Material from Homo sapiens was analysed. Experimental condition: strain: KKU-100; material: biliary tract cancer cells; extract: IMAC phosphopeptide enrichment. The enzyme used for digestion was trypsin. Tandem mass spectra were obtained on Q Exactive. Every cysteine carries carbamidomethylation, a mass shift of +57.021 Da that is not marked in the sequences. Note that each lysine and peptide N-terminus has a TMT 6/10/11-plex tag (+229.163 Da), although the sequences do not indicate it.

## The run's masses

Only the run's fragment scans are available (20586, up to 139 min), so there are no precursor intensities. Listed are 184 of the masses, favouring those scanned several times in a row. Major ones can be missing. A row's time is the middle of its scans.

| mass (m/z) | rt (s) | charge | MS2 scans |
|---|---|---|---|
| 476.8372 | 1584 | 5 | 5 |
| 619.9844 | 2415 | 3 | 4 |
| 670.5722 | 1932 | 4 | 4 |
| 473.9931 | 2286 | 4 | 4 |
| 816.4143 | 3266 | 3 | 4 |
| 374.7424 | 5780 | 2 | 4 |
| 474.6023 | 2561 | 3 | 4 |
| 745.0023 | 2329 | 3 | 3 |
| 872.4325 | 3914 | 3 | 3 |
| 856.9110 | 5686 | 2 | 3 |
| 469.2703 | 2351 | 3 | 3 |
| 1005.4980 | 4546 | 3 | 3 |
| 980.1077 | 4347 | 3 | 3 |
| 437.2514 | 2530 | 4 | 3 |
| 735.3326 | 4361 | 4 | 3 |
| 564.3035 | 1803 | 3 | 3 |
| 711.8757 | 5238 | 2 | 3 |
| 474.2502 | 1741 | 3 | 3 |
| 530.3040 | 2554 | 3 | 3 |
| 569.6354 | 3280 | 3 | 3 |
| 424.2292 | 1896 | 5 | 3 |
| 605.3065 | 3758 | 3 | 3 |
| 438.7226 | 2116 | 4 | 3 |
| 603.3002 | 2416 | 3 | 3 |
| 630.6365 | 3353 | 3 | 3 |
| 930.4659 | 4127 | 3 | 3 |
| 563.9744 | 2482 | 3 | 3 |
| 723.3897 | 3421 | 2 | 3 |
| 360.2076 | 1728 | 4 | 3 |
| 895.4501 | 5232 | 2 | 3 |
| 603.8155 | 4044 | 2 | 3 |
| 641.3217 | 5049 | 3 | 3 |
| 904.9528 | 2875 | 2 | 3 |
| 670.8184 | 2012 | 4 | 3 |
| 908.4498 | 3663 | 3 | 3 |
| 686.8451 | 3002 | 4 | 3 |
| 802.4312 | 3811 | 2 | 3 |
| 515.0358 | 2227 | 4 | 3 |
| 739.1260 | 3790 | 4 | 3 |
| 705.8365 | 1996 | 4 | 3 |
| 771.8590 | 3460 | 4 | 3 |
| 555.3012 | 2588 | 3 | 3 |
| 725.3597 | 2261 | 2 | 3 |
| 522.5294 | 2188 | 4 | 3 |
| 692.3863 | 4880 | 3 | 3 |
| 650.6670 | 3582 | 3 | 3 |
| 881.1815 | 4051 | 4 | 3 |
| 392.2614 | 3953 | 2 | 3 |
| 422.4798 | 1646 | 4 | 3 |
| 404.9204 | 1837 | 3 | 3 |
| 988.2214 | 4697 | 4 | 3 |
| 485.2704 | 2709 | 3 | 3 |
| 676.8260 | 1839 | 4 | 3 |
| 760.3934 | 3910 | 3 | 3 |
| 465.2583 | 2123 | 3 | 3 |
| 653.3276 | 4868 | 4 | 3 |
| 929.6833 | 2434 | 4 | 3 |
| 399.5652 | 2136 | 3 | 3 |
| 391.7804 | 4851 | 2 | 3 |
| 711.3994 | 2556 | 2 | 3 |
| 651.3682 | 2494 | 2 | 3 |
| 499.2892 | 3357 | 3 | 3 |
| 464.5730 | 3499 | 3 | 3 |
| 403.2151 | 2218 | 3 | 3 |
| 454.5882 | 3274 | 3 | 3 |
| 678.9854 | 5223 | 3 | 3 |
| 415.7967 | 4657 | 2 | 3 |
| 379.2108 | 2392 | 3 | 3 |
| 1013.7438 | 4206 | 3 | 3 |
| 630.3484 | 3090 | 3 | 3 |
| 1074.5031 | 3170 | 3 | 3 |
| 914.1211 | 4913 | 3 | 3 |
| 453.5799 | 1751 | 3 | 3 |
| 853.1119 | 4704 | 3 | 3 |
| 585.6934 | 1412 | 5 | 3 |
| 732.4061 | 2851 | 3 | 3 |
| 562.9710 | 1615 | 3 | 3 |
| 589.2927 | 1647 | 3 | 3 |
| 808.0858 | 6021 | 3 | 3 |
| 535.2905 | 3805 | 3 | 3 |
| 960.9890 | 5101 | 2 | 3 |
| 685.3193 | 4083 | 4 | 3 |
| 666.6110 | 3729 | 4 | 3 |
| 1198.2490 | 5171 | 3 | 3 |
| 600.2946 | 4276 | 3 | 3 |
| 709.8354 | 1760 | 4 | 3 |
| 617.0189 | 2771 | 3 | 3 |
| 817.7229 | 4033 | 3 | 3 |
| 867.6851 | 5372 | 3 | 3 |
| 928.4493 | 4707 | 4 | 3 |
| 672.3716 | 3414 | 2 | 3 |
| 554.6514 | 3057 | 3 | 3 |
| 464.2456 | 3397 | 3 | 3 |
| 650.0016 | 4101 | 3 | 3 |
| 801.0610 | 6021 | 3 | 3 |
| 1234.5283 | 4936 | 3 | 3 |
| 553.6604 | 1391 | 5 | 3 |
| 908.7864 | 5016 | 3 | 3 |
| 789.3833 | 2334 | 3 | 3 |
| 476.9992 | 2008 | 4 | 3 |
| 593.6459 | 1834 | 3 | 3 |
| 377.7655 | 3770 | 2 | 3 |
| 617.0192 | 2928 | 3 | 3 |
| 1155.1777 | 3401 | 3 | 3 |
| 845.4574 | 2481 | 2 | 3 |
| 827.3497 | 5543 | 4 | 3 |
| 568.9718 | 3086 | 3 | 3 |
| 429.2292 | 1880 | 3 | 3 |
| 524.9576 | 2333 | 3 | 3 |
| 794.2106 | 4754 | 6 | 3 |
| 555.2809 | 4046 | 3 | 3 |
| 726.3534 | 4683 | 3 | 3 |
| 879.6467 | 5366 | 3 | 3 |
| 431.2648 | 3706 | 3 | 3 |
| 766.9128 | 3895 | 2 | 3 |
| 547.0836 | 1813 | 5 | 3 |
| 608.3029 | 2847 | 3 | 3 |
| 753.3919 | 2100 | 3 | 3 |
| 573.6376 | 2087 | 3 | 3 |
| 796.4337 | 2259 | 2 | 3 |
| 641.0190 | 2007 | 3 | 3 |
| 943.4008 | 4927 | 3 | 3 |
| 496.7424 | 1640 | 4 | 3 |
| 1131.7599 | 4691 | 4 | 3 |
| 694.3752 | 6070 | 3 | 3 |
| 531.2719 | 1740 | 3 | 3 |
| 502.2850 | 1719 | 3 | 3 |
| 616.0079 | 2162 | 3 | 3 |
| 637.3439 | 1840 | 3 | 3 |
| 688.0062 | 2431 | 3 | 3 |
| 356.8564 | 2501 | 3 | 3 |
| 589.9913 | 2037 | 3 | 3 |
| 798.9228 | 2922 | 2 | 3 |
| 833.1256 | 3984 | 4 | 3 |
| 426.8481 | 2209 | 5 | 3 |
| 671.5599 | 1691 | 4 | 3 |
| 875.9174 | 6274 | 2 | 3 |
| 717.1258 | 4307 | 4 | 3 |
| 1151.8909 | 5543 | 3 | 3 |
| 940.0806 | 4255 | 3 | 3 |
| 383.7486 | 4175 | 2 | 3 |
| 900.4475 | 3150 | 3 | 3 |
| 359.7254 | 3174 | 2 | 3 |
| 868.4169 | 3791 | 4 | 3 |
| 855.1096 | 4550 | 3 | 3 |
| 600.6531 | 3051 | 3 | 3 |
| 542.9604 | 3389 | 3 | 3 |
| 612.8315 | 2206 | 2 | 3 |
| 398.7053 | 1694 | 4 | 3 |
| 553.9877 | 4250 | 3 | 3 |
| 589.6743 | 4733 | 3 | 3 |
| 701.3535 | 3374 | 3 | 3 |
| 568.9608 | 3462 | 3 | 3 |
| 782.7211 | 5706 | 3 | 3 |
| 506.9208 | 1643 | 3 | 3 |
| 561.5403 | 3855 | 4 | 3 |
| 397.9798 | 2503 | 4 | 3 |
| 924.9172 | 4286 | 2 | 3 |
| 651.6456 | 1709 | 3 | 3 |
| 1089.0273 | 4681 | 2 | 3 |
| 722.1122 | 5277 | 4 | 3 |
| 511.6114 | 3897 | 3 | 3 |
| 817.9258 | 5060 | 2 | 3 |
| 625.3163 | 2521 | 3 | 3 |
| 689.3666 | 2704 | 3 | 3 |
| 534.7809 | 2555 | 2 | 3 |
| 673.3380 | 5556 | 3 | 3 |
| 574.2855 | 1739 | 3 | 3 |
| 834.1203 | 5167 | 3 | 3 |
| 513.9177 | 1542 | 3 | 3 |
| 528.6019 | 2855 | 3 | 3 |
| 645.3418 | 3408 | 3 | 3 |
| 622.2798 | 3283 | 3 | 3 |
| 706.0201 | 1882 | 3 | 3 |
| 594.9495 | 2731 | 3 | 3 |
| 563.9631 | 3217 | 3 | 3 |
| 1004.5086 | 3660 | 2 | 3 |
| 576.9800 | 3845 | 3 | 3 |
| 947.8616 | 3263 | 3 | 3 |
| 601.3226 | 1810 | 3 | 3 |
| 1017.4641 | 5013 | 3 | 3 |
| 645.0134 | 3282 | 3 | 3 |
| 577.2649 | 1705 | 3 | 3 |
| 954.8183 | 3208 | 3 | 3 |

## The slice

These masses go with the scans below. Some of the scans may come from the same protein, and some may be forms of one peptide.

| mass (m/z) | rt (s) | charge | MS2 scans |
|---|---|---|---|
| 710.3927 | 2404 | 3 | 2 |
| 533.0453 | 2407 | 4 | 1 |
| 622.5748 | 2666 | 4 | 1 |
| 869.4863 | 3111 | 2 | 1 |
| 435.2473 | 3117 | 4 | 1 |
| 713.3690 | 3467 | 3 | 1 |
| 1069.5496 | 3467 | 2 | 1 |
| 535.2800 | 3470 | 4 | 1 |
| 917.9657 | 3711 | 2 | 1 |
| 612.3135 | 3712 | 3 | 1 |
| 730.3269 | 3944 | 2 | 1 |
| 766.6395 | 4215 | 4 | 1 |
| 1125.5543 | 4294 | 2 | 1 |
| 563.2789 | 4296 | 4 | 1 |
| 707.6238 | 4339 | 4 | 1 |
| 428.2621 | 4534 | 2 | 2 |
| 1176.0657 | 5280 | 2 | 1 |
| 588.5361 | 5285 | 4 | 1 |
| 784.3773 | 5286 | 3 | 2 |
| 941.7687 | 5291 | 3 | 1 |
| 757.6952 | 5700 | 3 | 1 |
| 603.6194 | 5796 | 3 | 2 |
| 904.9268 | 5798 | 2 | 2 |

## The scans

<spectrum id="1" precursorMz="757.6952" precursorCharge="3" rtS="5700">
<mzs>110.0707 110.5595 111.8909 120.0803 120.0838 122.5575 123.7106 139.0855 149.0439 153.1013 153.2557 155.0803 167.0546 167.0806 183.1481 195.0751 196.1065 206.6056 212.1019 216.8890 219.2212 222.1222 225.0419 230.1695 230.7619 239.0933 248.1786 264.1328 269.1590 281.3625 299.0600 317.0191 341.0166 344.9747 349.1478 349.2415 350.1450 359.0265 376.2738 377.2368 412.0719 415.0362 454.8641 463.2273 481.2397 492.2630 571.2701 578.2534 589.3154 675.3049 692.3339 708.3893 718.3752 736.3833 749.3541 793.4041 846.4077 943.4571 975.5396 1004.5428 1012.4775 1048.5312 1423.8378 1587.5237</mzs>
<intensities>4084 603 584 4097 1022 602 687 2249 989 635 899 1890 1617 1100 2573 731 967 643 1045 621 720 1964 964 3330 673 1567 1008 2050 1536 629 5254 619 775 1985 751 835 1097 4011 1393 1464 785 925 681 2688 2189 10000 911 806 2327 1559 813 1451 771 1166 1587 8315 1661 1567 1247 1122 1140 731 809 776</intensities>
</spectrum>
Fragment matches: 110.0707 (immonium H) | 120.0803 (immonium F) | 155.0803 (internal GP) | 212.1019 (internal PN) | 230.1695 (cleaved tag) | 269.1590 (y2) | 349.2415 (a1) | 350.1450 (internal PDH) | 377.2368 (b1) | 463.2273 (y4-H2O) | 481.2397 (y4) | 492.2630 (b2) | 578.2534 (y5-NH3) | 589.3154 (b3) | 675.3049 (y6-NH3) | 692.3339 (y6) | 708.3893 (a4) | 718.3752 (b4-H2O) | 736.3833 (b4) | 749.3541 (y7) | 793.4041 (b5) | 846.4077 (y8) | 943.4571 (y9) | 1012.4775 (y10-H3PO4)
Peptide: FDPFGPIGTS(+79.97)PPGPNPDHL
P(correct): 0.85
Could also be: FDPFGPIGT(+79.97)SPPGPNPDHL (prob. 0.10)
Localization is not certain.
From: Proteasome inhibitor PI31 subunit (PSMF1, Q92530)

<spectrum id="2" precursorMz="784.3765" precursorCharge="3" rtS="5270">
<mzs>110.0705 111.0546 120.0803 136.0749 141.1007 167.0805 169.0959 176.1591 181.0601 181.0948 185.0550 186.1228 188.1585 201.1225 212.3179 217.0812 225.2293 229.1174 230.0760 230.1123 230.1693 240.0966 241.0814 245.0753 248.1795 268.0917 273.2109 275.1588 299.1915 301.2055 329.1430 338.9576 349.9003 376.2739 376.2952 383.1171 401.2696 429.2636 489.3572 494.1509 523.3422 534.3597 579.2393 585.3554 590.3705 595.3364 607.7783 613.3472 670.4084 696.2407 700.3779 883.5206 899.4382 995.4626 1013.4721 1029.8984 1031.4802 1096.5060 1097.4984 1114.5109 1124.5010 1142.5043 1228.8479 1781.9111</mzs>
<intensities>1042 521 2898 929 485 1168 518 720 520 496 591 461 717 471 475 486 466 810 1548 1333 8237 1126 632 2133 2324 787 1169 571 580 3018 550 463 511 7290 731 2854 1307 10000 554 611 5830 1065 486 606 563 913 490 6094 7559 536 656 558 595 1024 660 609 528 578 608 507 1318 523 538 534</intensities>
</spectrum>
Fragment matches: 120.0803 (immonium F) | 201.1225 (internal LD-CO) | 217.0812 (internal ED-CO) | 229.1174 (internal LD) | 230.0760 (internal DN) | 230.1693 (cleaved tag) | 245.0753 (internal ED) | 273.2109 (a1) | 301.2055 (b1) | 329.1430 (internal DNV) | 376.2739 (y1) | 401.2696 (a2) | 429.2636 (b2) | 523.3422 (y2) | 585.3554 (a4) | 595.3364 (b4-H2O) | 613.3472 (b4) | 670.4084 (y3) | 700.3779 (b5) | 883.5206 (y5) | 1013.4721 (b8-H3PO4) | 1142.5043 (b9-H3PO4)
Peptide: AQPSSS(+79.97)EDELDNVFFK
P(correct): 0.95
From: Rho GTPase-activating protein 21 (ARHGAP21, Q5T5U3)

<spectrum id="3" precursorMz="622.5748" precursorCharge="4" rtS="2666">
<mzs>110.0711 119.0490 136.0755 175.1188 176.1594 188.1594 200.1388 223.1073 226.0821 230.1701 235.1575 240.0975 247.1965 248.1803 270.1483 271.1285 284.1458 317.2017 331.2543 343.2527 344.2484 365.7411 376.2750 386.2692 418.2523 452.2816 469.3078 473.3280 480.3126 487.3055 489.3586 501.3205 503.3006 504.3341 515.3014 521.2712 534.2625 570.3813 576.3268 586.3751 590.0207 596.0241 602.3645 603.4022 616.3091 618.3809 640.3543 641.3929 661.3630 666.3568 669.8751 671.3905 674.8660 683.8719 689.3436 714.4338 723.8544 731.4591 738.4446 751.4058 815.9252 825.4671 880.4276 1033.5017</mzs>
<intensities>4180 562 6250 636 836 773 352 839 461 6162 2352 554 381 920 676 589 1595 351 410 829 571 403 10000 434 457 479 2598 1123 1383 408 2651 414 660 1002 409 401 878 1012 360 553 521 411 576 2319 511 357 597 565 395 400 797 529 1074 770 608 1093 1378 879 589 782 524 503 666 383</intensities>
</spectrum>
Fragment matches: 136.0755 (immonium Y) | 230.1701 (cleaved tag) | 235.1575 (b2-H3PO4²⁺) | 284.1458 (b2²⁺) | 376.2750 (y1) | 386.2692 (b1) | 469.3078 (b2-H3PO4) | 489.3586 (y2) | 576.3268 (b9-H3PO4²⁺) | 586.3751 (y3-NH3) | 603.4022 (y3) | 616.3091 (b9-H2O²⁺) | 640.3543 (b10-H3PO4²⁺) | 683.8719 (b11-H3PO4²⁺) | 689.3436 (b10²⁺) | 714.4338 (y4-NH3) | 723.8544 (b11-H2O²⁺) | 731.4591 (y4)
Peptide: RT(+79.97)PGRPTSSQSYEQNIK
P(correct): 0.95
From: Eukaryotic translation initiation factor 4E type 2 (EIF4E2, O60573)

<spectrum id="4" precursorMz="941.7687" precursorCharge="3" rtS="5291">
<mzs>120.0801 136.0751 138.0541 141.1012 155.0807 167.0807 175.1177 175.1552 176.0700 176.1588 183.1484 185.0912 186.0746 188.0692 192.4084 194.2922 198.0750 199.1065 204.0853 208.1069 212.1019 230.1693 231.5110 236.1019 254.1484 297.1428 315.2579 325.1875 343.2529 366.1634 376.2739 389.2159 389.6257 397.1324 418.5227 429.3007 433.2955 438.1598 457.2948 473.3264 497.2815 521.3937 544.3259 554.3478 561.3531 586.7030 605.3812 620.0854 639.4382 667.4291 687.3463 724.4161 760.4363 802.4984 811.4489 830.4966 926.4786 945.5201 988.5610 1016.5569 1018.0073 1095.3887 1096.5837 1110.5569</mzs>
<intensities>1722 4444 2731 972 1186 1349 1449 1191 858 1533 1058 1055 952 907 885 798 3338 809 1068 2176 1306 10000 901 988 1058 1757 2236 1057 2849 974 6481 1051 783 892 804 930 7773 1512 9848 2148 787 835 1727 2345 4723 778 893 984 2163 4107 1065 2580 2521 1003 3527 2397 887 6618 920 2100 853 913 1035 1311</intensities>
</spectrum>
Fragment matches: 136.0751 (immonium Y) | 167.0807 (internal PS-H2O) | 185.0912 (internal PS) | 212.1019 (internal NP) | 230.1693 (cleaved tag) | 315.2579 (a1) | 325.1875 (internal NPI) | 343.2529 (b1) | 376.2739 (y1) | 429.3007 (a2) | 433.2955 (y2) | 457.2948 (b2) | 544.3259 (y3-NH3) | 554.3478 (b3) | 561.3531 (y3) | 639.4382 (a4) | 667.4291 (b4) | 724.4161 (y4) | 802.4984 (a5) | 811.4489 (y5) | 830.4966 (b5) | 926.4786 (y6) | 945.5201 (b6) | 988.5610 (a7) | 1016.5569 (b7) | 1110.5569 (y8)
Peptide: INPIYDALS(+79.97)YSS(+79.97)PSDSYQGK
P(correct): 0.45
Could also be: INPIYDALSYS(+79.97)S(+79.97)PSDSYQGK (prob. 0.25); INPIYDALS(+79.97)YS(+79.97)SPSDSYQGK (prob. 0.10); INPIYDALSY(+79.97)SS(+79.97)PSDSYQGK (prob. 0.10)
Localization is not certain.
From: Nectin-2 (NECTIN2, Q92692)

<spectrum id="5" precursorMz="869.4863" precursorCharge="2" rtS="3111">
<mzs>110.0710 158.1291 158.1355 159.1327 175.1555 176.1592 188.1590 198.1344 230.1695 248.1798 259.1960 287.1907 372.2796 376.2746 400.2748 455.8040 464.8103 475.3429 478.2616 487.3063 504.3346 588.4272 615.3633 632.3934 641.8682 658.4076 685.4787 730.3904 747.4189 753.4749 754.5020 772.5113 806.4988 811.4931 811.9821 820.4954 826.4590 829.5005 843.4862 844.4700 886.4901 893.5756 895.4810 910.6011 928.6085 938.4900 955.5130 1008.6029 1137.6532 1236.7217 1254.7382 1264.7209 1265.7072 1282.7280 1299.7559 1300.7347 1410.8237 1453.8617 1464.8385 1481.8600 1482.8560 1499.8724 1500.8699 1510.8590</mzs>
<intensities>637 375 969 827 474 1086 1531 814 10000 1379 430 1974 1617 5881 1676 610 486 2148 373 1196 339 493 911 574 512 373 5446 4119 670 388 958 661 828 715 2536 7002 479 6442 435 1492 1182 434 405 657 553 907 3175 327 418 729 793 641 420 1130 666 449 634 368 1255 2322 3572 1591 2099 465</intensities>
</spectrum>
Fragment matches: 230.1695 (cleaved tag) | 259.1960 (a1) | 287.1907 (b1) | 372.2796 (a2) | 376.2746 (y1) | 400.2748 (b2) | 455.8040 (y6-H3PO4²⁺) | 475.3429 (y2) | 478.2616 (b7-H3PO4²⁺) | 487.3063 (b3) | 588.4272 (y3) | 615.3633 (b4) | 685.4787 (y4) | 730.3904 (b5) | 754.5020 (y5-H3PO4) | 820.4954 (prec-H3PO4²⁺) | 886.4901 (b6) | 910.6011 (y6-H3PO4) | 955.5130 (b7-H3PO4) | 1264.7209 (b10-H3PO4)
Peptide: GISQDRS(+79.97)PLVK
P(correct): 0.99
From: Rho GTPase-activating protein 21 (ARHGAP21, Q5T5U3)

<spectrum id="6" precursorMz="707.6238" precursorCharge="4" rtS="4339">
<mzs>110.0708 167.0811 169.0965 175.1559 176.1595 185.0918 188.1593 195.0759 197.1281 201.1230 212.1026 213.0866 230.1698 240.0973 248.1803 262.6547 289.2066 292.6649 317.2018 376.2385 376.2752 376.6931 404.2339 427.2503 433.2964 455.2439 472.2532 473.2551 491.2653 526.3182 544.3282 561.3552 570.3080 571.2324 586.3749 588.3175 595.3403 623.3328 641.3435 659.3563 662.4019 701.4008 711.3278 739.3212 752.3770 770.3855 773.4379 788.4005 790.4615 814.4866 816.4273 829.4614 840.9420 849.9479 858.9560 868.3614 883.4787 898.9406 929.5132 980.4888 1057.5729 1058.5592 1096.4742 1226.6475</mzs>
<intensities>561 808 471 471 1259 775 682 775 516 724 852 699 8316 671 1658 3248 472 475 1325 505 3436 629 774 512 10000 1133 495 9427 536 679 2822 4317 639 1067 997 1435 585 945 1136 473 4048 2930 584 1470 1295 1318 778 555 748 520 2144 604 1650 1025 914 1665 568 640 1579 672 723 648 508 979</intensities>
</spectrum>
Fragment matches: 169.0965 (internal PA) | 230.1698 (cleaved tag) | 289.2066 (a1) | 317.2018 (b1) | 376.2385 (a2) | 376.2752 (y1) | 404.2339 (b2) | 433.2964 (y2) | 473.2551 (b3-H3PO4) | 544.3282 (y3-NH3) | 561.3552 (y3) | 570.3080 (b4-H3PO4) | 571.2324 (b3) | 586.3749 (internal DLK) | 588.3175 (internal KDD) | 641.3435 (b5-H3PO4) | 662.4019 (y4) | 701.4008 (internal DLKD) | 711.3278 (a5) | 739.3212 (b5) | 770.3855 (b6-H3PO4) | 773.4379 (y5-NH3) | 790.4615 (y5) | 849.9479 (b12-H3PO4²⁺) | 868.3614 (b6) | 883.4787 (b7-H3PO4) | 898.9406 (b12²⁺) | 1096.4742 (b8)
Peptide: SSS(+79.97)PAELDLKDDLQQTQGK
P(correct): 0.98
From: Ral GTPase-activating protein subunit alpha-2 (RALGAPA2, Q2PPJ7)

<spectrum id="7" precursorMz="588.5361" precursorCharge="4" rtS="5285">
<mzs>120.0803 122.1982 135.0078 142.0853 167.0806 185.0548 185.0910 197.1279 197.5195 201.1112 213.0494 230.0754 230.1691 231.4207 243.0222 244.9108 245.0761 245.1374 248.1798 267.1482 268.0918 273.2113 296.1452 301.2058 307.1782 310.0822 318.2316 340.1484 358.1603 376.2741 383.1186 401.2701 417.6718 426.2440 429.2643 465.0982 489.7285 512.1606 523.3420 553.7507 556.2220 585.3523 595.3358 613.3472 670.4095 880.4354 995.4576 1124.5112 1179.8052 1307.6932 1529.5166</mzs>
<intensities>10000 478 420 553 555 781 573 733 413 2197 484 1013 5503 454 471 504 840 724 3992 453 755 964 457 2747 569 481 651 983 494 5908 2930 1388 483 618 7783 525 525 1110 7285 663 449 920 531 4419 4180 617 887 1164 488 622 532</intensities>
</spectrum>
The same neutral mass as scan 2, in a different charge state and at about the same time. The peaks in common include that scan's b1, b2, b4, y1, y2 and y3.
Fragment matches: 120.0803 (immonium F) | 167.0806 (internal PS-H2O) | 185.0910 (internal PS) | 230.0754 (internal DN) | 230.1691 (cleaved tag) | 245.0761 (internal ED) | 273.2113 (a1) | 301.2058 (b1) | 340.1484 (internal DEL-H2O) | 358.1603 (internal DEL) | 376.2741 (y1) | 401.2701 (a2) | 429.2643 (b2) | 523.3420 (y2) | 585.3523 (a4) | 595.3358 (b4-H2O) | 613.3472 (b4) | 670.4095 (y3)
Peptide: AQPSSS(+79.97)EDELDNVFFK
P(correct): 0.55
Could also be: AQPSS(+79.97)SEDELDNVFFK (prob. 0.35)
Localization is not certain.
From: Rho GTPase-activating protein 21 (ARHGAP21, Q5T5U3)

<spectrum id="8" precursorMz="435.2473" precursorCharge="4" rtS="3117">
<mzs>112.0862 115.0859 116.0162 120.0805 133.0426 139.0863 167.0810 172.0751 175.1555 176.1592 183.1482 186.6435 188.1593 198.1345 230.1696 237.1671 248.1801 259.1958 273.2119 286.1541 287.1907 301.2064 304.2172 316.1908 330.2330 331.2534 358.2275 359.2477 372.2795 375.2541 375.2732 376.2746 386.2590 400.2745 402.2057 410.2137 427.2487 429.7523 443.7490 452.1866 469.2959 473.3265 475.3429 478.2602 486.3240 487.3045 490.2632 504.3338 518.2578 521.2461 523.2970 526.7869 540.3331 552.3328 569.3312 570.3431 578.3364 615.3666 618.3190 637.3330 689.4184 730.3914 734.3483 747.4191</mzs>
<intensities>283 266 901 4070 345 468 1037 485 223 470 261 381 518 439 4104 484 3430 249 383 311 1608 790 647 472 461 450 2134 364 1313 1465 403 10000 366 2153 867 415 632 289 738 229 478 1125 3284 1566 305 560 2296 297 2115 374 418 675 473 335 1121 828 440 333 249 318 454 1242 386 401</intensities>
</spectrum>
The same neutral mass as scan 5, in a different charge state and at about the same time. Recurring here: that scan's b1, b2, b3, b4, b5, y1 and y2.
Fragment matches: 112.0862 (immonium R-NH3) | 230.1696 (cleaved tag) | 259.1958 (a1) | 287.1907 (b1) | 359.2477 (y1-NH3) | 372.2795 (a2) | 376.2746 (y1) | 400.2745 (b2) | 443.7490 (b6²⁺) | 469.2959 (b3-H2O) | 475.3429 (y2) | 478.2602 (b7-H3PO4²⁺) | 487.3045 (b3) | 526.7869 (b8-H3PO4²⁺) | 615.3666 (b4) | 730.3914 (b5)
Peptide: GISQDRS(+79.97)PLVK
P(correct): 0.99
From: Rho GTPase-activating protein 21 (ARHGAP21, Q5T5U3)

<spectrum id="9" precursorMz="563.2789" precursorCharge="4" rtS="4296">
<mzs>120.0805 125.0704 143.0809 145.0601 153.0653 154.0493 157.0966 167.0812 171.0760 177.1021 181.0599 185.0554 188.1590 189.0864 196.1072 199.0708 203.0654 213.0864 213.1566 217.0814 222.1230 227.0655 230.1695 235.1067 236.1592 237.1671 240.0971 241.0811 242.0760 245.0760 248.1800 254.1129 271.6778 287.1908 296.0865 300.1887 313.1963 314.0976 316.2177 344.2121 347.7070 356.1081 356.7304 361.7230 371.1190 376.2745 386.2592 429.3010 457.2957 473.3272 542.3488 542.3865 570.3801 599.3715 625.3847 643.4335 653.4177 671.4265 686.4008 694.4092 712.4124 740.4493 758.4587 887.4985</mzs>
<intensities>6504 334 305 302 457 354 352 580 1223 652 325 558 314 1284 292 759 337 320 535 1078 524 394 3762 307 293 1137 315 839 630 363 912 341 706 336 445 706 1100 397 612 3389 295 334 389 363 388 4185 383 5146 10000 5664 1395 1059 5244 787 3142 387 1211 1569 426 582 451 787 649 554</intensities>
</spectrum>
Fragment matches: 120.0805 (immonium F) | 145.0601 (internal SG) | 171.0760 (internal TS-H2O) | 185.0554 (internal DS-H2O) | 189.0864 (internal TS) | 199.0708 (internal SE-H2O) | 203.0654 (internal DS) | 217.0814 (internal SE) | 227.0655 (internal ED-H2O) | 230.1695 (cleaved tag) | 235.1067 (internal FS) | 237.1671 (y2²⁺) | 245.0760 (internal ED) | 271.6778 (y3-H3PO4²⁺) | 287.1908 (b1) | 316.2177 (a2) | 344.2121 (b2) | 376.2745 (y1) | 429.3010 (a3) | 457.2957 (b3) | 473.3272 (y2) | 542.3488 (y3-H3PO4) | 542.3865 (a4) | 570.3801 (b4) | 643.4335 (a5) | 653.4177 (b5-H2O) | 671.4265 (b5) | 740.4493 (b6-H2O) | 758.4587 (b6) | 887.4985 (b7)
Peptide: GGLLTSEEDSGFSTS(+79.97)PK
P(correct): 0.98
From: Zinc finger protein 148 (ZNF148, Q9UQR1)

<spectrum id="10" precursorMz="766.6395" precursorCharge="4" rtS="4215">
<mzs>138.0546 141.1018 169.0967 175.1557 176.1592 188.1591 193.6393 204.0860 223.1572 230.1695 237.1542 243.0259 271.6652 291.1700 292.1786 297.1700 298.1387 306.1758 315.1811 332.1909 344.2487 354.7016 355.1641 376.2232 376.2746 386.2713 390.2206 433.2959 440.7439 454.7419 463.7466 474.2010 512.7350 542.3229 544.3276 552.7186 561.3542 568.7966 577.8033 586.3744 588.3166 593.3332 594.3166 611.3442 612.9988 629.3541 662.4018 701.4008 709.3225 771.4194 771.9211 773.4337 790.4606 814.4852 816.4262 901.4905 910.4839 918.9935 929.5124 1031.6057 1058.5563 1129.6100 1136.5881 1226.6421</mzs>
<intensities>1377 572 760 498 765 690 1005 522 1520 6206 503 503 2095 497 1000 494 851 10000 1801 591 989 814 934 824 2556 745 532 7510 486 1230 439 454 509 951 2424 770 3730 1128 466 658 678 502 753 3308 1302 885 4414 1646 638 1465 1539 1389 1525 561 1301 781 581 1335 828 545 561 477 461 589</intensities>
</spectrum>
Compared with scan 6, the neutral mass is about 236.06 Da heavier. The peaks in common include that scan's y1, y2, y3, y4 and y5.
Fragment matches: 193.6393 (b1²⁺) | 230.1695 (cleaved tag) | 237.1542 (b2²⁺) | 271.6652 (b3-H3PO4²⁺) | 298.1387 (internal PAE) | 355.1641 (b4-H3PO4²⁺) | 376.2746 (y1) | 386.2713 (b1) | 433.2959 (y2) | 542.3229 (b3-H3PO4) | 544.3276 (y3-NH3) | 552.7186 (b7²⁺) | 561.3542 (y3) | 586.3744 (internal DLK) | 588.3166 (internal KDD) | 662.4018 (y4) | 701.4008 (internal DLKD) | 709.3225 (b4-H3PO4) | 773.4337 (y5-NH3) | 790.4606 (y5) | 901.4905 (y6-NH3) | 1031.6057 (y7) | 1129.6100 (y8-NH3)
Peptide: RSS(+79.97)S(+79.97)PAELDLKDDLQQTQGK
P(correct): 0.85
Could also be: RS(+79.97)SS(+79.97)PAELDLKDDLQQTQGK (prob. 0.15)
Localization is not certain.
From: Ral GTPase-activating protein subunit alpha-2 (RALGAPA2, Q2PPJ7)

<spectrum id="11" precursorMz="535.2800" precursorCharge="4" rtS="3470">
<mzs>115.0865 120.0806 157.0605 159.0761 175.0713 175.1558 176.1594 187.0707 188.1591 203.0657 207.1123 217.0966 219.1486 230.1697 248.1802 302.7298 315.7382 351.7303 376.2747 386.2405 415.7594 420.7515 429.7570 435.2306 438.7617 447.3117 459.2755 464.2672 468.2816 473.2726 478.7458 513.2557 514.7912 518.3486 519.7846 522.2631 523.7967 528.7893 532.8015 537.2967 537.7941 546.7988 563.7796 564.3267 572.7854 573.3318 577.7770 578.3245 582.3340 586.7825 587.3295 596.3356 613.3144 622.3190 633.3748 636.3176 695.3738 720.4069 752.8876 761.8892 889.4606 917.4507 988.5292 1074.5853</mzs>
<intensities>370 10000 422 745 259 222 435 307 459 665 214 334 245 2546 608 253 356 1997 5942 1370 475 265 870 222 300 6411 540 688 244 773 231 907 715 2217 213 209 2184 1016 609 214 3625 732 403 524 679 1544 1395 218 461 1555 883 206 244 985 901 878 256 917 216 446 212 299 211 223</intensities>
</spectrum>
Fragment matches: 120.0806 (immonium F) | 157.0605 (internal SS-H2O) | 159.0761 (internal DA-CO) | 175.0713 (internal SS) | 187.0707 (internal DA) | 203.0657 (internal SD) | 230.1697 (cleaved tag) | 351.7303 (b2²⁺) | 376.2747 (y1) | 386.2405 (b3-H3PO4²⁺) | 429.7570 (b4-H3PO4²⁺) | 435.2306 (b3²⁺) | 447.3117 (y2) | 473.2726 (b5-H3PO4²⁺) | 478.7458 (b4²⁺) | 513.2557 (b5-H2O²⁺) | 518.3486 (y3) | 522.2631 (b5²⁺) | 537.7941 (b6-H3PO4²⁺) | 577.7770 (b6-H2O²⁺) | 586.7825 (b6²⁺) | 587.3295 (b7-H3PO4²⁺) | 633.3748 (y4) | 636.3176 (b7²⁺) | 720.4069 (y5) | 761.8892 (b10-H3PO4²⁺) | 1074.5853 (b6-H3PO4)
Peptide: KDS(+79.97)SSEVFSDAAK
P(correct): 0.95
From: Rho GTPase-activating protein 21 (ARHGAP21, Q5T5U3)

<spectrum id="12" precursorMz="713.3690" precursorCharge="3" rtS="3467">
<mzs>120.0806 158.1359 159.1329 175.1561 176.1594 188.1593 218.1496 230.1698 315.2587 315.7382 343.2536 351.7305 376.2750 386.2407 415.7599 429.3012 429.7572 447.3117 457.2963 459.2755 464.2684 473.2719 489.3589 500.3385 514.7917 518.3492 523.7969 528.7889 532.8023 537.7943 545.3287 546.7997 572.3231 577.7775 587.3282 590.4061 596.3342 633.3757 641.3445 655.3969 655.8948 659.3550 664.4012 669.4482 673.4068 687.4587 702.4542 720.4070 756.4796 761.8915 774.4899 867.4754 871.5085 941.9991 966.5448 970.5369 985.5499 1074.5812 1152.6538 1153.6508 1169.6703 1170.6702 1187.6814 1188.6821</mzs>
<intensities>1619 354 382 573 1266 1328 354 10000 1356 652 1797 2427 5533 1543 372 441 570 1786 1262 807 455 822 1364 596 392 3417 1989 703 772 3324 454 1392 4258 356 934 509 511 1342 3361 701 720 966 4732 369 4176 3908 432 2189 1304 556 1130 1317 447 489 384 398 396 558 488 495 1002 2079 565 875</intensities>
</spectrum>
The same neutral mass as scan 11, at another charge and at about the same time. Shared peaks include scan 11's b2²⁺, y1, y2, y3, y4 and y5.
Fragment matches: 120.0806 (immonium F) | 230.1698 (cleaved tag) | 351.7305 (b2²⁺) | 376.2750 (y1) | 386.2407 (b3-H3PO4²⁺) | 429.3012 (y2-H2O) | 429.7572 (b4-H3PO4²⁺) | 447.3117 (y2) | 473.2719 (b5-H3PO4²⁺) | 500.3385 (y3-H2O) | 518.3492 (y3) | 537.7943 (b6-H3PO4²⁺) | 577.7775 (b6-H2O²⁺) | 587.3282 (b7-H3PO4²⁺) | 633.3757 (y4) | 702.4542 (b2) | 720.4070 (y5) | 761.8915 (b10-H3PO4²⁺) | 867.4754 (y6) | 966.5448 (y7) | 1074.5812 (b6-H3PO4)
Peptide: KDS(+79.97)SSEVFSDAAK
P(correct): 0.90
Could also be: KDSS(+79.97)SEVFSDAAK (prob. 0.10)
Localization is not certain.
From: Rho GTPase-activating protein 21 (ARHGAP21, Q5T5U3)

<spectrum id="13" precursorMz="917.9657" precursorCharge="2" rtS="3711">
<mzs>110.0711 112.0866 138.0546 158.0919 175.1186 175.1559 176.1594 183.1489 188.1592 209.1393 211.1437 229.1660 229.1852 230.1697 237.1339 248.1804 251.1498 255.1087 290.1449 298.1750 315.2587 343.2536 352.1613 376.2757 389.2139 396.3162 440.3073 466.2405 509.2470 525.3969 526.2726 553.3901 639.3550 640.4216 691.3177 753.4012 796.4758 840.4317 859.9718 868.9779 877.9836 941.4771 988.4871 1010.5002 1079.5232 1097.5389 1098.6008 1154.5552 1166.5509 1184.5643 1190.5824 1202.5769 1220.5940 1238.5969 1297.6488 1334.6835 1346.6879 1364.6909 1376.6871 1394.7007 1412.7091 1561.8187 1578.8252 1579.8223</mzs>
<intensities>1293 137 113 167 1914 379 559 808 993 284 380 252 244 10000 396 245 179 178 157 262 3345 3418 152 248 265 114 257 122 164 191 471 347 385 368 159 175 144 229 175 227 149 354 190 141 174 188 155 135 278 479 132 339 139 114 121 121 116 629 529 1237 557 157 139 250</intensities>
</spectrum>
Fragment matches: 110.0711 (immonium H) | 112.0866 (immonium R-NH3) | 158.0919 (y1-NH3) | 175.1186 (y1) | 183.1489 (internal PI-CO) | 209.1393 (internal HV-CO) | 211.1437 (internal PI) | 230.1697 (cleaved tag) | 237.1339 (internal HV) | 251.1498 (internal LH) | 290.1449 (y2) | 298.1750 (internal PIS) | 315.2587 (a1) | 343.2536 (b1) | 352.1613 (internal HVD) | 389.2139 (y3) | 440.3073 (b2) | 509.2470 (y4-NH3) | 525.3969 (a3) | 526.2726 (y4) | 553.3901 (b3) | 639.3550 (y5) | 640.4216 (b4) | 753.4012 (y6) | 796.4758 (b6-H3PO4) | 840.4317 (y7) | 868.9779 (prec-H3PO4²⁺) | 941.4771 (y8) | 1010.5002 (y9-H3PO4) | 1097.5389 (y10-H3PO4) | 1098.6008 (b9-H3PO4) | 1184.5643 (y11-H3PO4) | 1297.6488 (y12-H3PO4) | 1394.7007 (y13-H3PO4)
Peptide: LPISSS(+79.97)TSNLHVDR
P(correct): 0.65
Could also be: LPISS(+79.97)STSNLHVDR (prob. 0.30)
Localization is not certain.
From: Tetratricopeptide repeat protein 7B (TTC7B, Q86TV6)

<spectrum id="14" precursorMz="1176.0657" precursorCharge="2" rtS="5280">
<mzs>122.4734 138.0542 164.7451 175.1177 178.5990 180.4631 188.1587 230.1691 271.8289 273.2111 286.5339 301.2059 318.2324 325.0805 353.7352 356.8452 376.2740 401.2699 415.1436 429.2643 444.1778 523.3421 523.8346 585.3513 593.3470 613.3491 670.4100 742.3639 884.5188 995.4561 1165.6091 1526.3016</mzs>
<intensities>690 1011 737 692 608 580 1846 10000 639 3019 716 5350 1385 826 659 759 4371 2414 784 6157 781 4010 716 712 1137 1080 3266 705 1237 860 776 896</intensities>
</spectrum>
Same neutral mass as scan 2, in a different charge state and at about the same time. A modification may sit on another residue here, which would move the fragments between the two sites. Recurring here: that scan's b1, b2, b4, y1, y2 and y3.
Fragment matches: 230.1691 (cleaved tag) | 273.2111 (a1) | 301.2059 (b1) | 376.2740 (y1) | 401.2699 (a2) | 429.2643 (b2) | 523.3421 (y2) | 585.3513 (a4) | 613.3491 (b4) | 670.4100 (y3)
Peptide: AQPSS(+79.97)SEDELDNVFFK
P(correct): 0.55
Could also be: AQPSSS(+79.97)EDELDNVFFK (prob. 0.30)
Localization is not certain.
From: Rho GTPase-activating protein 21 (ARHGAP21, Q5T5U3)

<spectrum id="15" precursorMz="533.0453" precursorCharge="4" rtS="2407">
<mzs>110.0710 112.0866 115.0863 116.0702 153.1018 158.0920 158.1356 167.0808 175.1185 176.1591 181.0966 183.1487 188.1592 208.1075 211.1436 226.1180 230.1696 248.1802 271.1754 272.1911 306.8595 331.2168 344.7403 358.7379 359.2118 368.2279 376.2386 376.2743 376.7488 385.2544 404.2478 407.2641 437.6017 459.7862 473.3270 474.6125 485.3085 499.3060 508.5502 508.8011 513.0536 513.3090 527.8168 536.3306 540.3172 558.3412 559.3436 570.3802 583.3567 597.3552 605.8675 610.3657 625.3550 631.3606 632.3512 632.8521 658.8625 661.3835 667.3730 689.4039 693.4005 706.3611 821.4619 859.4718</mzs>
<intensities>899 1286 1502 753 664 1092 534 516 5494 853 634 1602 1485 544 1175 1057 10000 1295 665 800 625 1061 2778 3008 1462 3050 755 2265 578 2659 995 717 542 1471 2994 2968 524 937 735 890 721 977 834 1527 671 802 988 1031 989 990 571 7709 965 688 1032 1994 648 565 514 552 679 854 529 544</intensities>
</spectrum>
Fragment matches: 112.0866 (immonium R-NH3) | 158.0920 (y1-NH3) | 175.1185 (y1) | 230.1696 (cleaved tag) | 271.1754 (y2-NH3) | 331.2168 (a1) | 358.7379 (b2²⁺) | 359.2118 (b1) | 368.2279 (y3-NH3) | 385.2544 (y3) | 404.2478 (b7³⁺) | 407.2641 (b3²⁺) | 499.3060 (b5²⁺) | 508.5502 (prec-H3PO4⁴⁺) | 508.8011 (prec-H3PO4⁴⁺ M+1) | 513.3090 (y4) | 527.8168 (b6²⁺) | 597.3552 (b7-NH3²⁺) | 605.8675 (b7²⁺) | 610.3657 (y5) | 661.3835 (b8-NH3²⁺) | 693.4005 (y6-H3PO4) | 821.4619 (y7-H3PO4)
Peptide: EKPPSGRQT(+79.97)PQPLR
P(correct): 0.99
From: Rho GTPase-activating protein 21 (ARHGAP21, Q5T5U3)

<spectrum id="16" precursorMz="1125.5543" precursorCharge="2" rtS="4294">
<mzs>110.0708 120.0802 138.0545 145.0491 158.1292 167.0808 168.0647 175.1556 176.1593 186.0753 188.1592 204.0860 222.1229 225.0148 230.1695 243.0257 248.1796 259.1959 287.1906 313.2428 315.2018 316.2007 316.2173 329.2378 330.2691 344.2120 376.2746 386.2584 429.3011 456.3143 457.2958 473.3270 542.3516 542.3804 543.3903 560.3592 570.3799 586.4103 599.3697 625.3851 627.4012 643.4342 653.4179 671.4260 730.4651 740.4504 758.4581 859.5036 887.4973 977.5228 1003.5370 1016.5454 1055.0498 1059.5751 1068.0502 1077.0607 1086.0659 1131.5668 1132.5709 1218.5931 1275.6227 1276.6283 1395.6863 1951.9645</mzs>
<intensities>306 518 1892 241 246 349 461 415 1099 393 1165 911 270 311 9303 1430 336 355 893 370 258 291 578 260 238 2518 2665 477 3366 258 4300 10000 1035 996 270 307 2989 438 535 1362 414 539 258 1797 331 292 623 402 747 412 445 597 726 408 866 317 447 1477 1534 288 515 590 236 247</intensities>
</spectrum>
Fragment matches: 120.0802 (immonium F) | 230.1695 (cleaved tag) | 259.1959 (a1) | 287.1906 (b1) | 316.2173 (a2) | 344.2120 (b2) | 376.2746 (y1) | 429.3011 (a3) | 457.2958 (b3) | 473.3270 (y2) | 542.3516 (y3-H2O) | 542.3804 (a4) | 560.3592 (y3) | 570.3799 (b4) | 643.4342 (a5) | 653.4179 (b5-H2O) | 671.4260 (b5) | 730.4651 (a6) | 740.4504 (b6-H2O) | 758.4581 (b6) | 859.5036 (a7) | 887.4973 (b7) | 1016.5454 (b8) | 1131.5668 (b9) | 1132.5709 (b9 M+1) | 1218.5931 (b10) | 1275.6227 (b11) | 1276.6283 (b11 M+1)
Peptide: GGLLTSEEDSGFS(+79.97)TSPK
P(correct): 0.45
Could also be: GGLLTSEEDSGFSTS(+79.97)PK (prob. 0.25); GGLLTSEEDSGFST(+79.97)SPK (prob. 0.25)
Localization is not certain.
From: Zinc finger protein 148 (ZNF148, Q9UQR1)

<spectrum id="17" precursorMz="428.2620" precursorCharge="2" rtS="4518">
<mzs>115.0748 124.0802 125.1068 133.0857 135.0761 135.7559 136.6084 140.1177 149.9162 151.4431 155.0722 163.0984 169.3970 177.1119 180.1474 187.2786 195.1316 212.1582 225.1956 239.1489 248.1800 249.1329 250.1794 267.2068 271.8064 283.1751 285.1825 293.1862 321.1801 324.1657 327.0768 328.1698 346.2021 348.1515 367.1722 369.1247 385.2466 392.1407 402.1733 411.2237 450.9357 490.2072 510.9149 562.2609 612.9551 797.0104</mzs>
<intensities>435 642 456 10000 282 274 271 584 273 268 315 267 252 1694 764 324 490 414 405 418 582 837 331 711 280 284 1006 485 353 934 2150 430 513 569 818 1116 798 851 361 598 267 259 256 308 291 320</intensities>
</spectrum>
Fragment matches: no ion series assigned
Peptide: no peptide assigned

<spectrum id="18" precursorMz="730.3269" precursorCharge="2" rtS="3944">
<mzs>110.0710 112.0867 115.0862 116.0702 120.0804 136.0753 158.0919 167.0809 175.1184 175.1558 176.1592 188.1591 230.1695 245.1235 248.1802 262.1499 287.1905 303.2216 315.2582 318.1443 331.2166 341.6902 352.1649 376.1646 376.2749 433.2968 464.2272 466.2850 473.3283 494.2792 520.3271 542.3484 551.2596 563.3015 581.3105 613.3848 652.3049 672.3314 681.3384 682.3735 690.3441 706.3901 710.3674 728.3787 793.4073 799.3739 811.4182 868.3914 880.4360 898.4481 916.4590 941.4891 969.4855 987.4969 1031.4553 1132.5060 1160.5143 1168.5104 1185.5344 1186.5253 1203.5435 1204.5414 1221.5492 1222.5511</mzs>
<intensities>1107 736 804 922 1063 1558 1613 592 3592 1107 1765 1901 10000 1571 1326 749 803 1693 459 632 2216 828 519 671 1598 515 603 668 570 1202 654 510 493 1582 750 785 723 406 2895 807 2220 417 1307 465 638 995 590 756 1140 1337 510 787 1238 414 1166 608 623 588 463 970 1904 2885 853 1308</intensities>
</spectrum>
Fragment matches: 112.0867 (immonium R-NH3) | 120.0804 (immonium F) | 136.0753 (immonium Y) | 158.0919 (y1-NH3) | 175.1184 (y1) | 230.1695 (cleaved tag) | 245.1235 (y2-NH3) | 262.1499 (y2) | 303.2216 (a1) | 318.1443 (y6-NH3²⁺) | 331.2166 (b1) | 376.1646 (y3-NH3) | 464.2272 (y4) | 466.2850 (a2) | 494.2792 (b2) | 551.2596 (y5) | 563.3015 (b3-H3PO4) | 652.3049 (y6) | 681.3384 (prec-H3PO4²⁺) | 710.3674 (b4-H3PO4) | 799.3739 (y7) | 811.4182 (b5-H3PO4) | 868.3914 (y8-H3PO4) | 898.4481 (b6-H3PO4) | 969.4855 (b7-H3PO4) | 1031.4553 (y9-H3PO4)
Peptide: TYS(+79.97)FTSAMSR
P(correct): 0.90
Could also be: TYSFT(+79.97)SAMSR (prob. 0.05)
Localization is not certain.
From: Ral GTPase-activating protein subunit alpha-2 (RALGAPA2, Q2PPJ7)

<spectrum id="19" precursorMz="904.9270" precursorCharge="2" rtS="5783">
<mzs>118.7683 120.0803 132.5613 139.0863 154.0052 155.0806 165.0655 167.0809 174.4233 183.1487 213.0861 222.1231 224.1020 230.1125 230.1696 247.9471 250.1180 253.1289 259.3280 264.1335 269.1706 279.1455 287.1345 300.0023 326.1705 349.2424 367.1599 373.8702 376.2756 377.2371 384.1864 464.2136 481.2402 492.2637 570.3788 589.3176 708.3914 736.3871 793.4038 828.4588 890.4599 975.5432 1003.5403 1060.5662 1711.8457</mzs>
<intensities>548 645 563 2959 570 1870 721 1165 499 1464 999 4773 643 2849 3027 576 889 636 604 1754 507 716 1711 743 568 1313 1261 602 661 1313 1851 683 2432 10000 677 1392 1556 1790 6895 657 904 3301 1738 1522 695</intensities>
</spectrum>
Compared with scan 1, the neutral mass is about 462.22 Da lighter. Shared peaks include scan 1's b1, b2, b3, b4 and b5. Shifted by that mass: that scan's y6 to 230.1125 (y2 here), y7 to 287.1345 (y3 here), y8 to 384.1864 (y4 here), y9 to 481.2402 (y5 here).
Fragment matches: 120.0803 (immonium F) | 155.0806 (internal GP) | 213.0861 (y2-NH3) | 230.1125 (y2) | 230.1696 (cleaved tag) | 287.1345 (y3) | 349.2424 (a1) | 367.1599 (y4-NH3) | 377.2371 (b1) | 384.1864 (y4) | 464.2136 (y5-NH3) | 481.2402 (y5) | 492.2637 (b2) | 589.3176 (b3) | 708.3914 (a4) | 736.3871 (b4) | 793.4038 (b5) | 890.4599 (b6) | 975.5432 (a7) | 1003.5403 (b7) | 1060.5662 (b8)
Peptide: FDPFGPIGTS(+79.97)PPGPN
P(correct): 0.95
From: Proteasome inhibitor PI31 subunit (PSMF1, Q92530)

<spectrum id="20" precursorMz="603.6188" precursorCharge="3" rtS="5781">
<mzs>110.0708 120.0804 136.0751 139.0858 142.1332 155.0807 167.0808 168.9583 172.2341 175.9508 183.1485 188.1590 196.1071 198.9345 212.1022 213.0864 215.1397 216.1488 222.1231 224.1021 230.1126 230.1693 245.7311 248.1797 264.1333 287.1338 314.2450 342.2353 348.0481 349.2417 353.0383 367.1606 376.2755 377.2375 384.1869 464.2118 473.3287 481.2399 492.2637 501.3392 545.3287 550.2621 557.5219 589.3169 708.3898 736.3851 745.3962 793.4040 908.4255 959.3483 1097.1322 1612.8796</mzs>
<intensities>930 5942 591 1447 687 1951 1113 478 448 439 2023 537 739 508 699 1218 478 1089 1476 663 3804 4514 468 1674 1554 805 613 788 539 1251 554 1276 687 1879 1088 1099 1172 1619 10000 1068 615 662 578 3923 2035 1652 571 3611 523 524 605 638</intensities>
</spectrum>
The same neutral mass as scan 19, at another charge and at about the same time. The peaks in common include scan 19's b2, b3, b4, b5, y2, y3, y4 and y5.
Fragment matches: 120.0804 (immonium F) | 155.0807 (internal GP) | 212.1022 (y2-H2O) | 213.0864 (y2-NH3) | 230.1126 (y2) | 230.1693 (cleaved tag) | 287.1338 (y3) | 349.2417 (a1) | 367.1606 (y4-NH3) | 377.2375 (b1) | 384.1869 (y4) | 464.2118 (y5-NH3) | 481.2399 (y5) | 492.2637 (b2) | 550.2621 (y6-H3PO4) | 589.3169 (b3) | 708.3898 (a4) | 736.3851 (b4) | 793.4040 (b5)
Peptide: FDPFGPIGTS(+79.97)PPGPN
P(correct): 0.90
Could also be: FDPFGPIGT(+79.97)SPPGPN (prob. 0.10)
Localization is not certain.
From: Proteasome inhibitor PI31 subunit (PSMF1, Q92530)

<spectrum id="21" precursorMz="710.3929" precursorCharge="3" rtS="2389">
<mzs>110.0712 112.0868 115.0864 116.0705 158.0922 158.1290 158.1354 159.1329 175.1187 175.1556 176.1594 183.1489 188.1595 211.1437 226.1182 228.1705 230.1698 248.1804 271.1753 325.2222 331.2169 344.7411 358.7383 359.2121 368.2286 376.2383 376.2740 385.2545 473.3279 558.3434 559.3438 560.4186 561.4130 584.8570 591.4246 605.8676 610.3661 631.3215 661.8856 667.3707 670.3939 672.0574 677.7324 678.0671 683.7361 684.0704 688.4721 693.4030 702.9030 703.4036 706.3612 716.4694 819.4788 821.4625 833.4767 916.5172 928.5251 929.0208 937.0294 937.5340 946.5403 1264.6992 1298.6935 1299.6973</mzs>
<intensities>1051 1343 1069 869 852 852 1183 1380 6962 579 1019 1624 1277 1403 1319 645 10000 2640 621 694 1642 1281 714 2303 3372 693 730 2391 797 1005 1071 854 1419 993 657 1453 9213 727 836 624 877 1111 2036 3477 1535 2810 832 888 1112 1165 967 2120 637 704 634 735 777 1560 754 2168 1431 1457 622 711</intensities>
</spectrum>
Same neutral mass as scan 15, at another charge and at about the same time. The peaks in common include that scan's b1, b2²⁺, b7²⁺, y1, y3 and y5.
Fragment matches: 112.0868 (immonium R-NH3) | 158.0922 (y1-NH3) | 175.1187 (y1) | 230.1698 (cleaved tag) | 271.1753 (y2-NH3) | 331.2169 (a1) | 358.7383 (b2²⁺) | 359.2121 (b1) | 368.2286 (y3-NH3) | 385.2545 (y3) | 605.8676 (b7²⁺) | 610.3661 (y5) | 677.7324 (prec-H3PO4³⁺) | 678.0671 (prec-H3PO4³⁺ M+1) | 688.4721 (a2) | 693.4030 (y6-H3PO4) | 716.4694 (b2) | 821.4625 (y7-H3PO4)
Peptide: EKPPSGRQT(+79.97)PQPLR
P(correct): 0.99
From: Rho GTPase-activating protein 21 (ARHGAP21, Q5T5U3)

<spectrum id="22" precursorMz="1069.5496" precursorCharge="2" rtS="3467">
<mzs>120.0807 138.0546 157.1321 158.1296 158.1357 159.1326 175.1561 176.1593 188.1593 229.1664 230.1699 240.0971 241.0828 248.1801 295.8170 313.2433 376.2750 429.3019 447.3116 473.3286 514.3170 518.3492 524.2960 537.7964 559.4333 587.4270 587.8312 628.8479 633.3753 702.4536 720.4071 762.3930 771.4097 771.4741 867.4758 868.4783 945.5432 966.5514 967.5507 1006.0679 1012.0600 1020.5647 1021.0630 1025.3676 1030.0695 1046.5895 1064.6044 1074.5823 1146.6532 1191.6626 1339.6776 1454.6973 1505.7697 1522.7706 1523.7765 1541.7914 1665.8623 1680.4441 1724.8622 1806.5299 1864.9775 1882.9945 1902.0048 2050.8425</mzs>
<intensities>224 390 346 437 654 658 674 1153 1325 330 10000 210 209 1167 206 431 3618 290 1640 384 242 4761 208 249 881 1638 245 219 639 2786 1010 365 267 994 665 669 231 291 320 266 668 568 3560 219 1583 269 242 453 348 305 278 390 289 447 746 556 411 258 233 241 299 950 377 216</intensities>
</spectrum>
Same neutral mass as scan 12, in a different charge state and at about the same time. Recurring here: that scan's b2, y1, y2, y3, y4, y5, y6 and y7.
Fragment matches: 120.0807 (immonium F) | 230.1699 (cleaved tag) | 376.2750 (y1) | 429.3019 (y2-H2O) | 447.3116 (y2) | 518.3492 (y3) | 537.7964 (b6-H3PO4²⁺) | 559.4333 (a1) | 587.4270 (b1) | 633.3753 (y4) | 702.4536 (b2) | 720.4071 (y5) | 771.4741 (b3-H3PO4) | 867.4758 (y6) | 868.4783 (y6 M+1) | 945.5432 (b5-H3PO4) | 966.5514 (y7) | 967.5507 (y7 M+1) | 1020.5647 (prec-H3PO4²⁺) | 1074.5823 (b6-H3PO4) | 1522.7706 (b10-H3PO4) | 1523.7765 (b10-H3PO4 M+1)
Peptide: KDS(+79.97)SSEVFSDAAK
P(correct): 0.70
Could also be: KDSSS(+79.97)EVFSDAAK (prob. 0.15); KDSS(+79.97)SEVFSDAAK (prob. 0.15)
Localization is not certain.
From: Rho GTPase-activating protein 21 (ARHGAP21, Q5T5U3)

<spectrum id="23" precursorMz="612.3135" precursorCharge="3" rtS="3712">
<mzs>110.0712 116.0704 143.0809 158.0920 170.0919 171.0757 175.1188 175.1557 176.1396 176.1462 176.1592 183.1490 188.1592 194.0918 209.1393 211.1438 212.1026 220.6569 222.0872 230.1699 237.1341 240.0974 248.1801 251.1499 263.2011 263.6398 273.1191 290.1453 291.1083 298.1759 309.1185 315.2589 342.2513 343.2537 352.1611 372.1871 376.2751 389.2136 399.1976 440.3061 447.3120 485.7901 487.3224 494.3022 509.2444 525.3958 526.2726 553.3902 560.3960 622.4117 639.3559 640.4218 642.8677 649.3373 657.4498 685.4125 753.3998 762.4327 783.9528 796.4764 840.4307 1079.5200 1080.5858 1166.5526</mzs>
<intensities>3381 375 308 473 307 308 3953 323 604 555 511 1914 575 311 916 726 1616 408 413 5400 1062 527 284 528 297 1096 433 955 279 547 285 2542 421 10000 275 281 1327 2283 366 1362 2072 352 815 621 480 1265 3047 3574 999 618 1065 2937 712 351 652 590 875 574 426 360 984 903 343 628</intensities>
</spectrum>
Fragment matches: 110.0712 (immonium H) | 158.0920 (y1-NH3) | 175.1188 (y1) | 183.1490 (internal PI-CO) | 209.1393 (internal HV-CO) | 211.1438 (internal PI) | 230.1699 (cleaved tag) | 237.1341 (internal HV) | 251.1499 (internal LH) | 263.6398 (y4²⁺) | 273.1191 (y2-NH3) | 290.1453 (y2) | 298.1759 (internal PIS) | 315.2589 (a1) | 343.2537 (b1) | 352.1611 (internal HVD) | 372.1871 (y3-NH3) | 389.2136 (y3) | 440.3061 (b2) | 509.2444 (y4-NH3) | 525.3958 (a3) | 526.2726 (y4) | 553.3902 (b3) | 622.4117 (b4-H2O) | 639.3559 (y5) | 640.4218 (b4) | 753.3998 (y6) | 796.4764 (b6-H3PO4) | 840.4307 (y7)
Peptide: LPISSS(+79.97)TSNLHVDR
P(correct): 0.55
Could also be: LPISS(+79.97)STSNLHVDR (prob. 0.25); LPISSST(+79.97)SNLHVDR (prob. 0.20)
Localization is not certain.
From: Tetratricopeptide repeat protein 7B (TTC7B, Q86TV6)

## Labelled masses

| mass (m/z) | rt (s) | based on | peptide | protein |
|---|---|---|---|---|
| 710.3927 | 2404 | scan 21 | EKPPSGRQT(+79.97)PQPLR | ARHGAP21 |
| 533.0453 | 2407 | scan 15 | EKPPSGRQT(+79.97)PQPLR | ARHGAP21 |
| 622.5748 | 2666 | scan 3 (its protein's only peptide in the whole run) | RT(+79.97)PGRPTSSQSYEQNIK | EIF4E2 (rests on one peptide) |
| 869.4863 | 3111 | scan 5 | GISQDRS(+79.97)PLVK | ARHGAP21 |
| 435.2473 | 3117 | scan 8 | GISQDRS(+79.97)PLVK | ARHGAP21 |
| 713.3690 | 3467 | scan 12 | KDS(+79.97)SSEVFSDAAK (site uncertain) | ARHGAP21 |
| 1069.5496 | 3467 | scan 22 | KDS(+79.97)SSEVFSDAAK (site uncertain) | ARHGAP21 |
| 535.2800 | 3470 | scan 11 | KDS(+79.97)SSEVFSDAAK | ARHGAP21 |
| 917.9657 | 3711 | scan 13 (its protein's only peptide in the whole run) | LPISSS(+79.97)TSNLHVDR (site uncertain) | TTC7B (rests on one peptide) |
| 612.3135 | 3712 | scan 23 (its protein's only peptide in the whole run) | LPISSS(+79.97)TSNLHVDR (site uncertain) | TTC7B (rests on one peptide) |
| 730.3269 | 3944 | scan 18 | TYS(+79.97)FTSAMSR (site uncertain) | RALGAPA2 |
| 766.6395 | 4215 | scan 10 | RSS(+79.97)S(+79.97)PAELDLKDDLQQTQGK (site uncertain) | RALGAPA2 |
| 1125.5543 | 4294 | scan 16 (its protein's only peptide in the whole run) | GGLLTSEEDSGFS(+79.97)TSPK (site uncertain) | ZNF148 (rests on one peptide) |
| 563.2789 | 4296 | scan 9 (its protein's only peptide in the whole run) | GGLLTSEEDSGFSTS(+79.97)PK | ZNF148 (rests on one peptide) |
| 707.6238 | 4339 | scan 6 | SSS(+79.97)PAELDLKDDLQQTQGK | RALGAPA2 |
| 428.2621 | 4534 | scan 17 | unknown | - |
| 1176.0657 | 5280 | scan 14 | AQPSS(+79.97)SEDELDNVFFK (site uncertain) | ARHGAP21 |
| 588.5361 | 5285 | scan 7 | AQPSSS(+79.97)EDELDNVFFK (site uncertain) | ARHGAP21 |
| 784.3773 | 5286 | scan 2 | AQPSSS(+79.97)EDELDNVFFK | ARHGAP21 |
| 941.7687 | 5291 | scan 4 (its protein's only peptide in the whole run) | INPIYDALS(+79.97)YSS(+79.97)PSDSYQGK (site uncertain) | NECTIN2 (rests on one peptide) |
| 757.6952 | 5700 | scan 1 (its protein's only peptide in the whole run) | FDPFGPIGTS(+79.97)PPGPNPDHL (site uncertain) | PSMF1 (rests on one peptide) |
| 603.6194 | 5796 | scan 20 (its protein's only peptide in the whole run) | FDPFGPIGTS(+79.97)PPGPN (site uncertain) | PSMF1 (rests on one peptide) |
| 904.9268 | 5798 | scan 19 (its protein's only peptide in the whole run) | FDPFGPIGTS(+79.97)PPGPN | PSMF1 (rests on one peptide) |

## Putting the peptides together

- Scans 1, 19 and 20: 2 peptides of Proteasome inhibitor PI31 subunit (PSMF1, Q92530). These scans cover residues 243-261 of its 271 residues.
- Scans 2, 5, 7, 8, 11, 12, 14, 15, 21 and 22: 4 peptides of Rho GTPase-activating protein 21 (ARHGAP21, Q5T5U3). These scans cover residues 610-620, 739-752, 922-934 and 1428-1443 of its 1958 residues.
- Scans 6, 10 and 18: 3 peptides of Ral GTPase-activating protein subunit alpha-2 (RALGAPA2, Q2PPJ7). These scans cover residues 484-493 and 818-837 of its 1873 residues.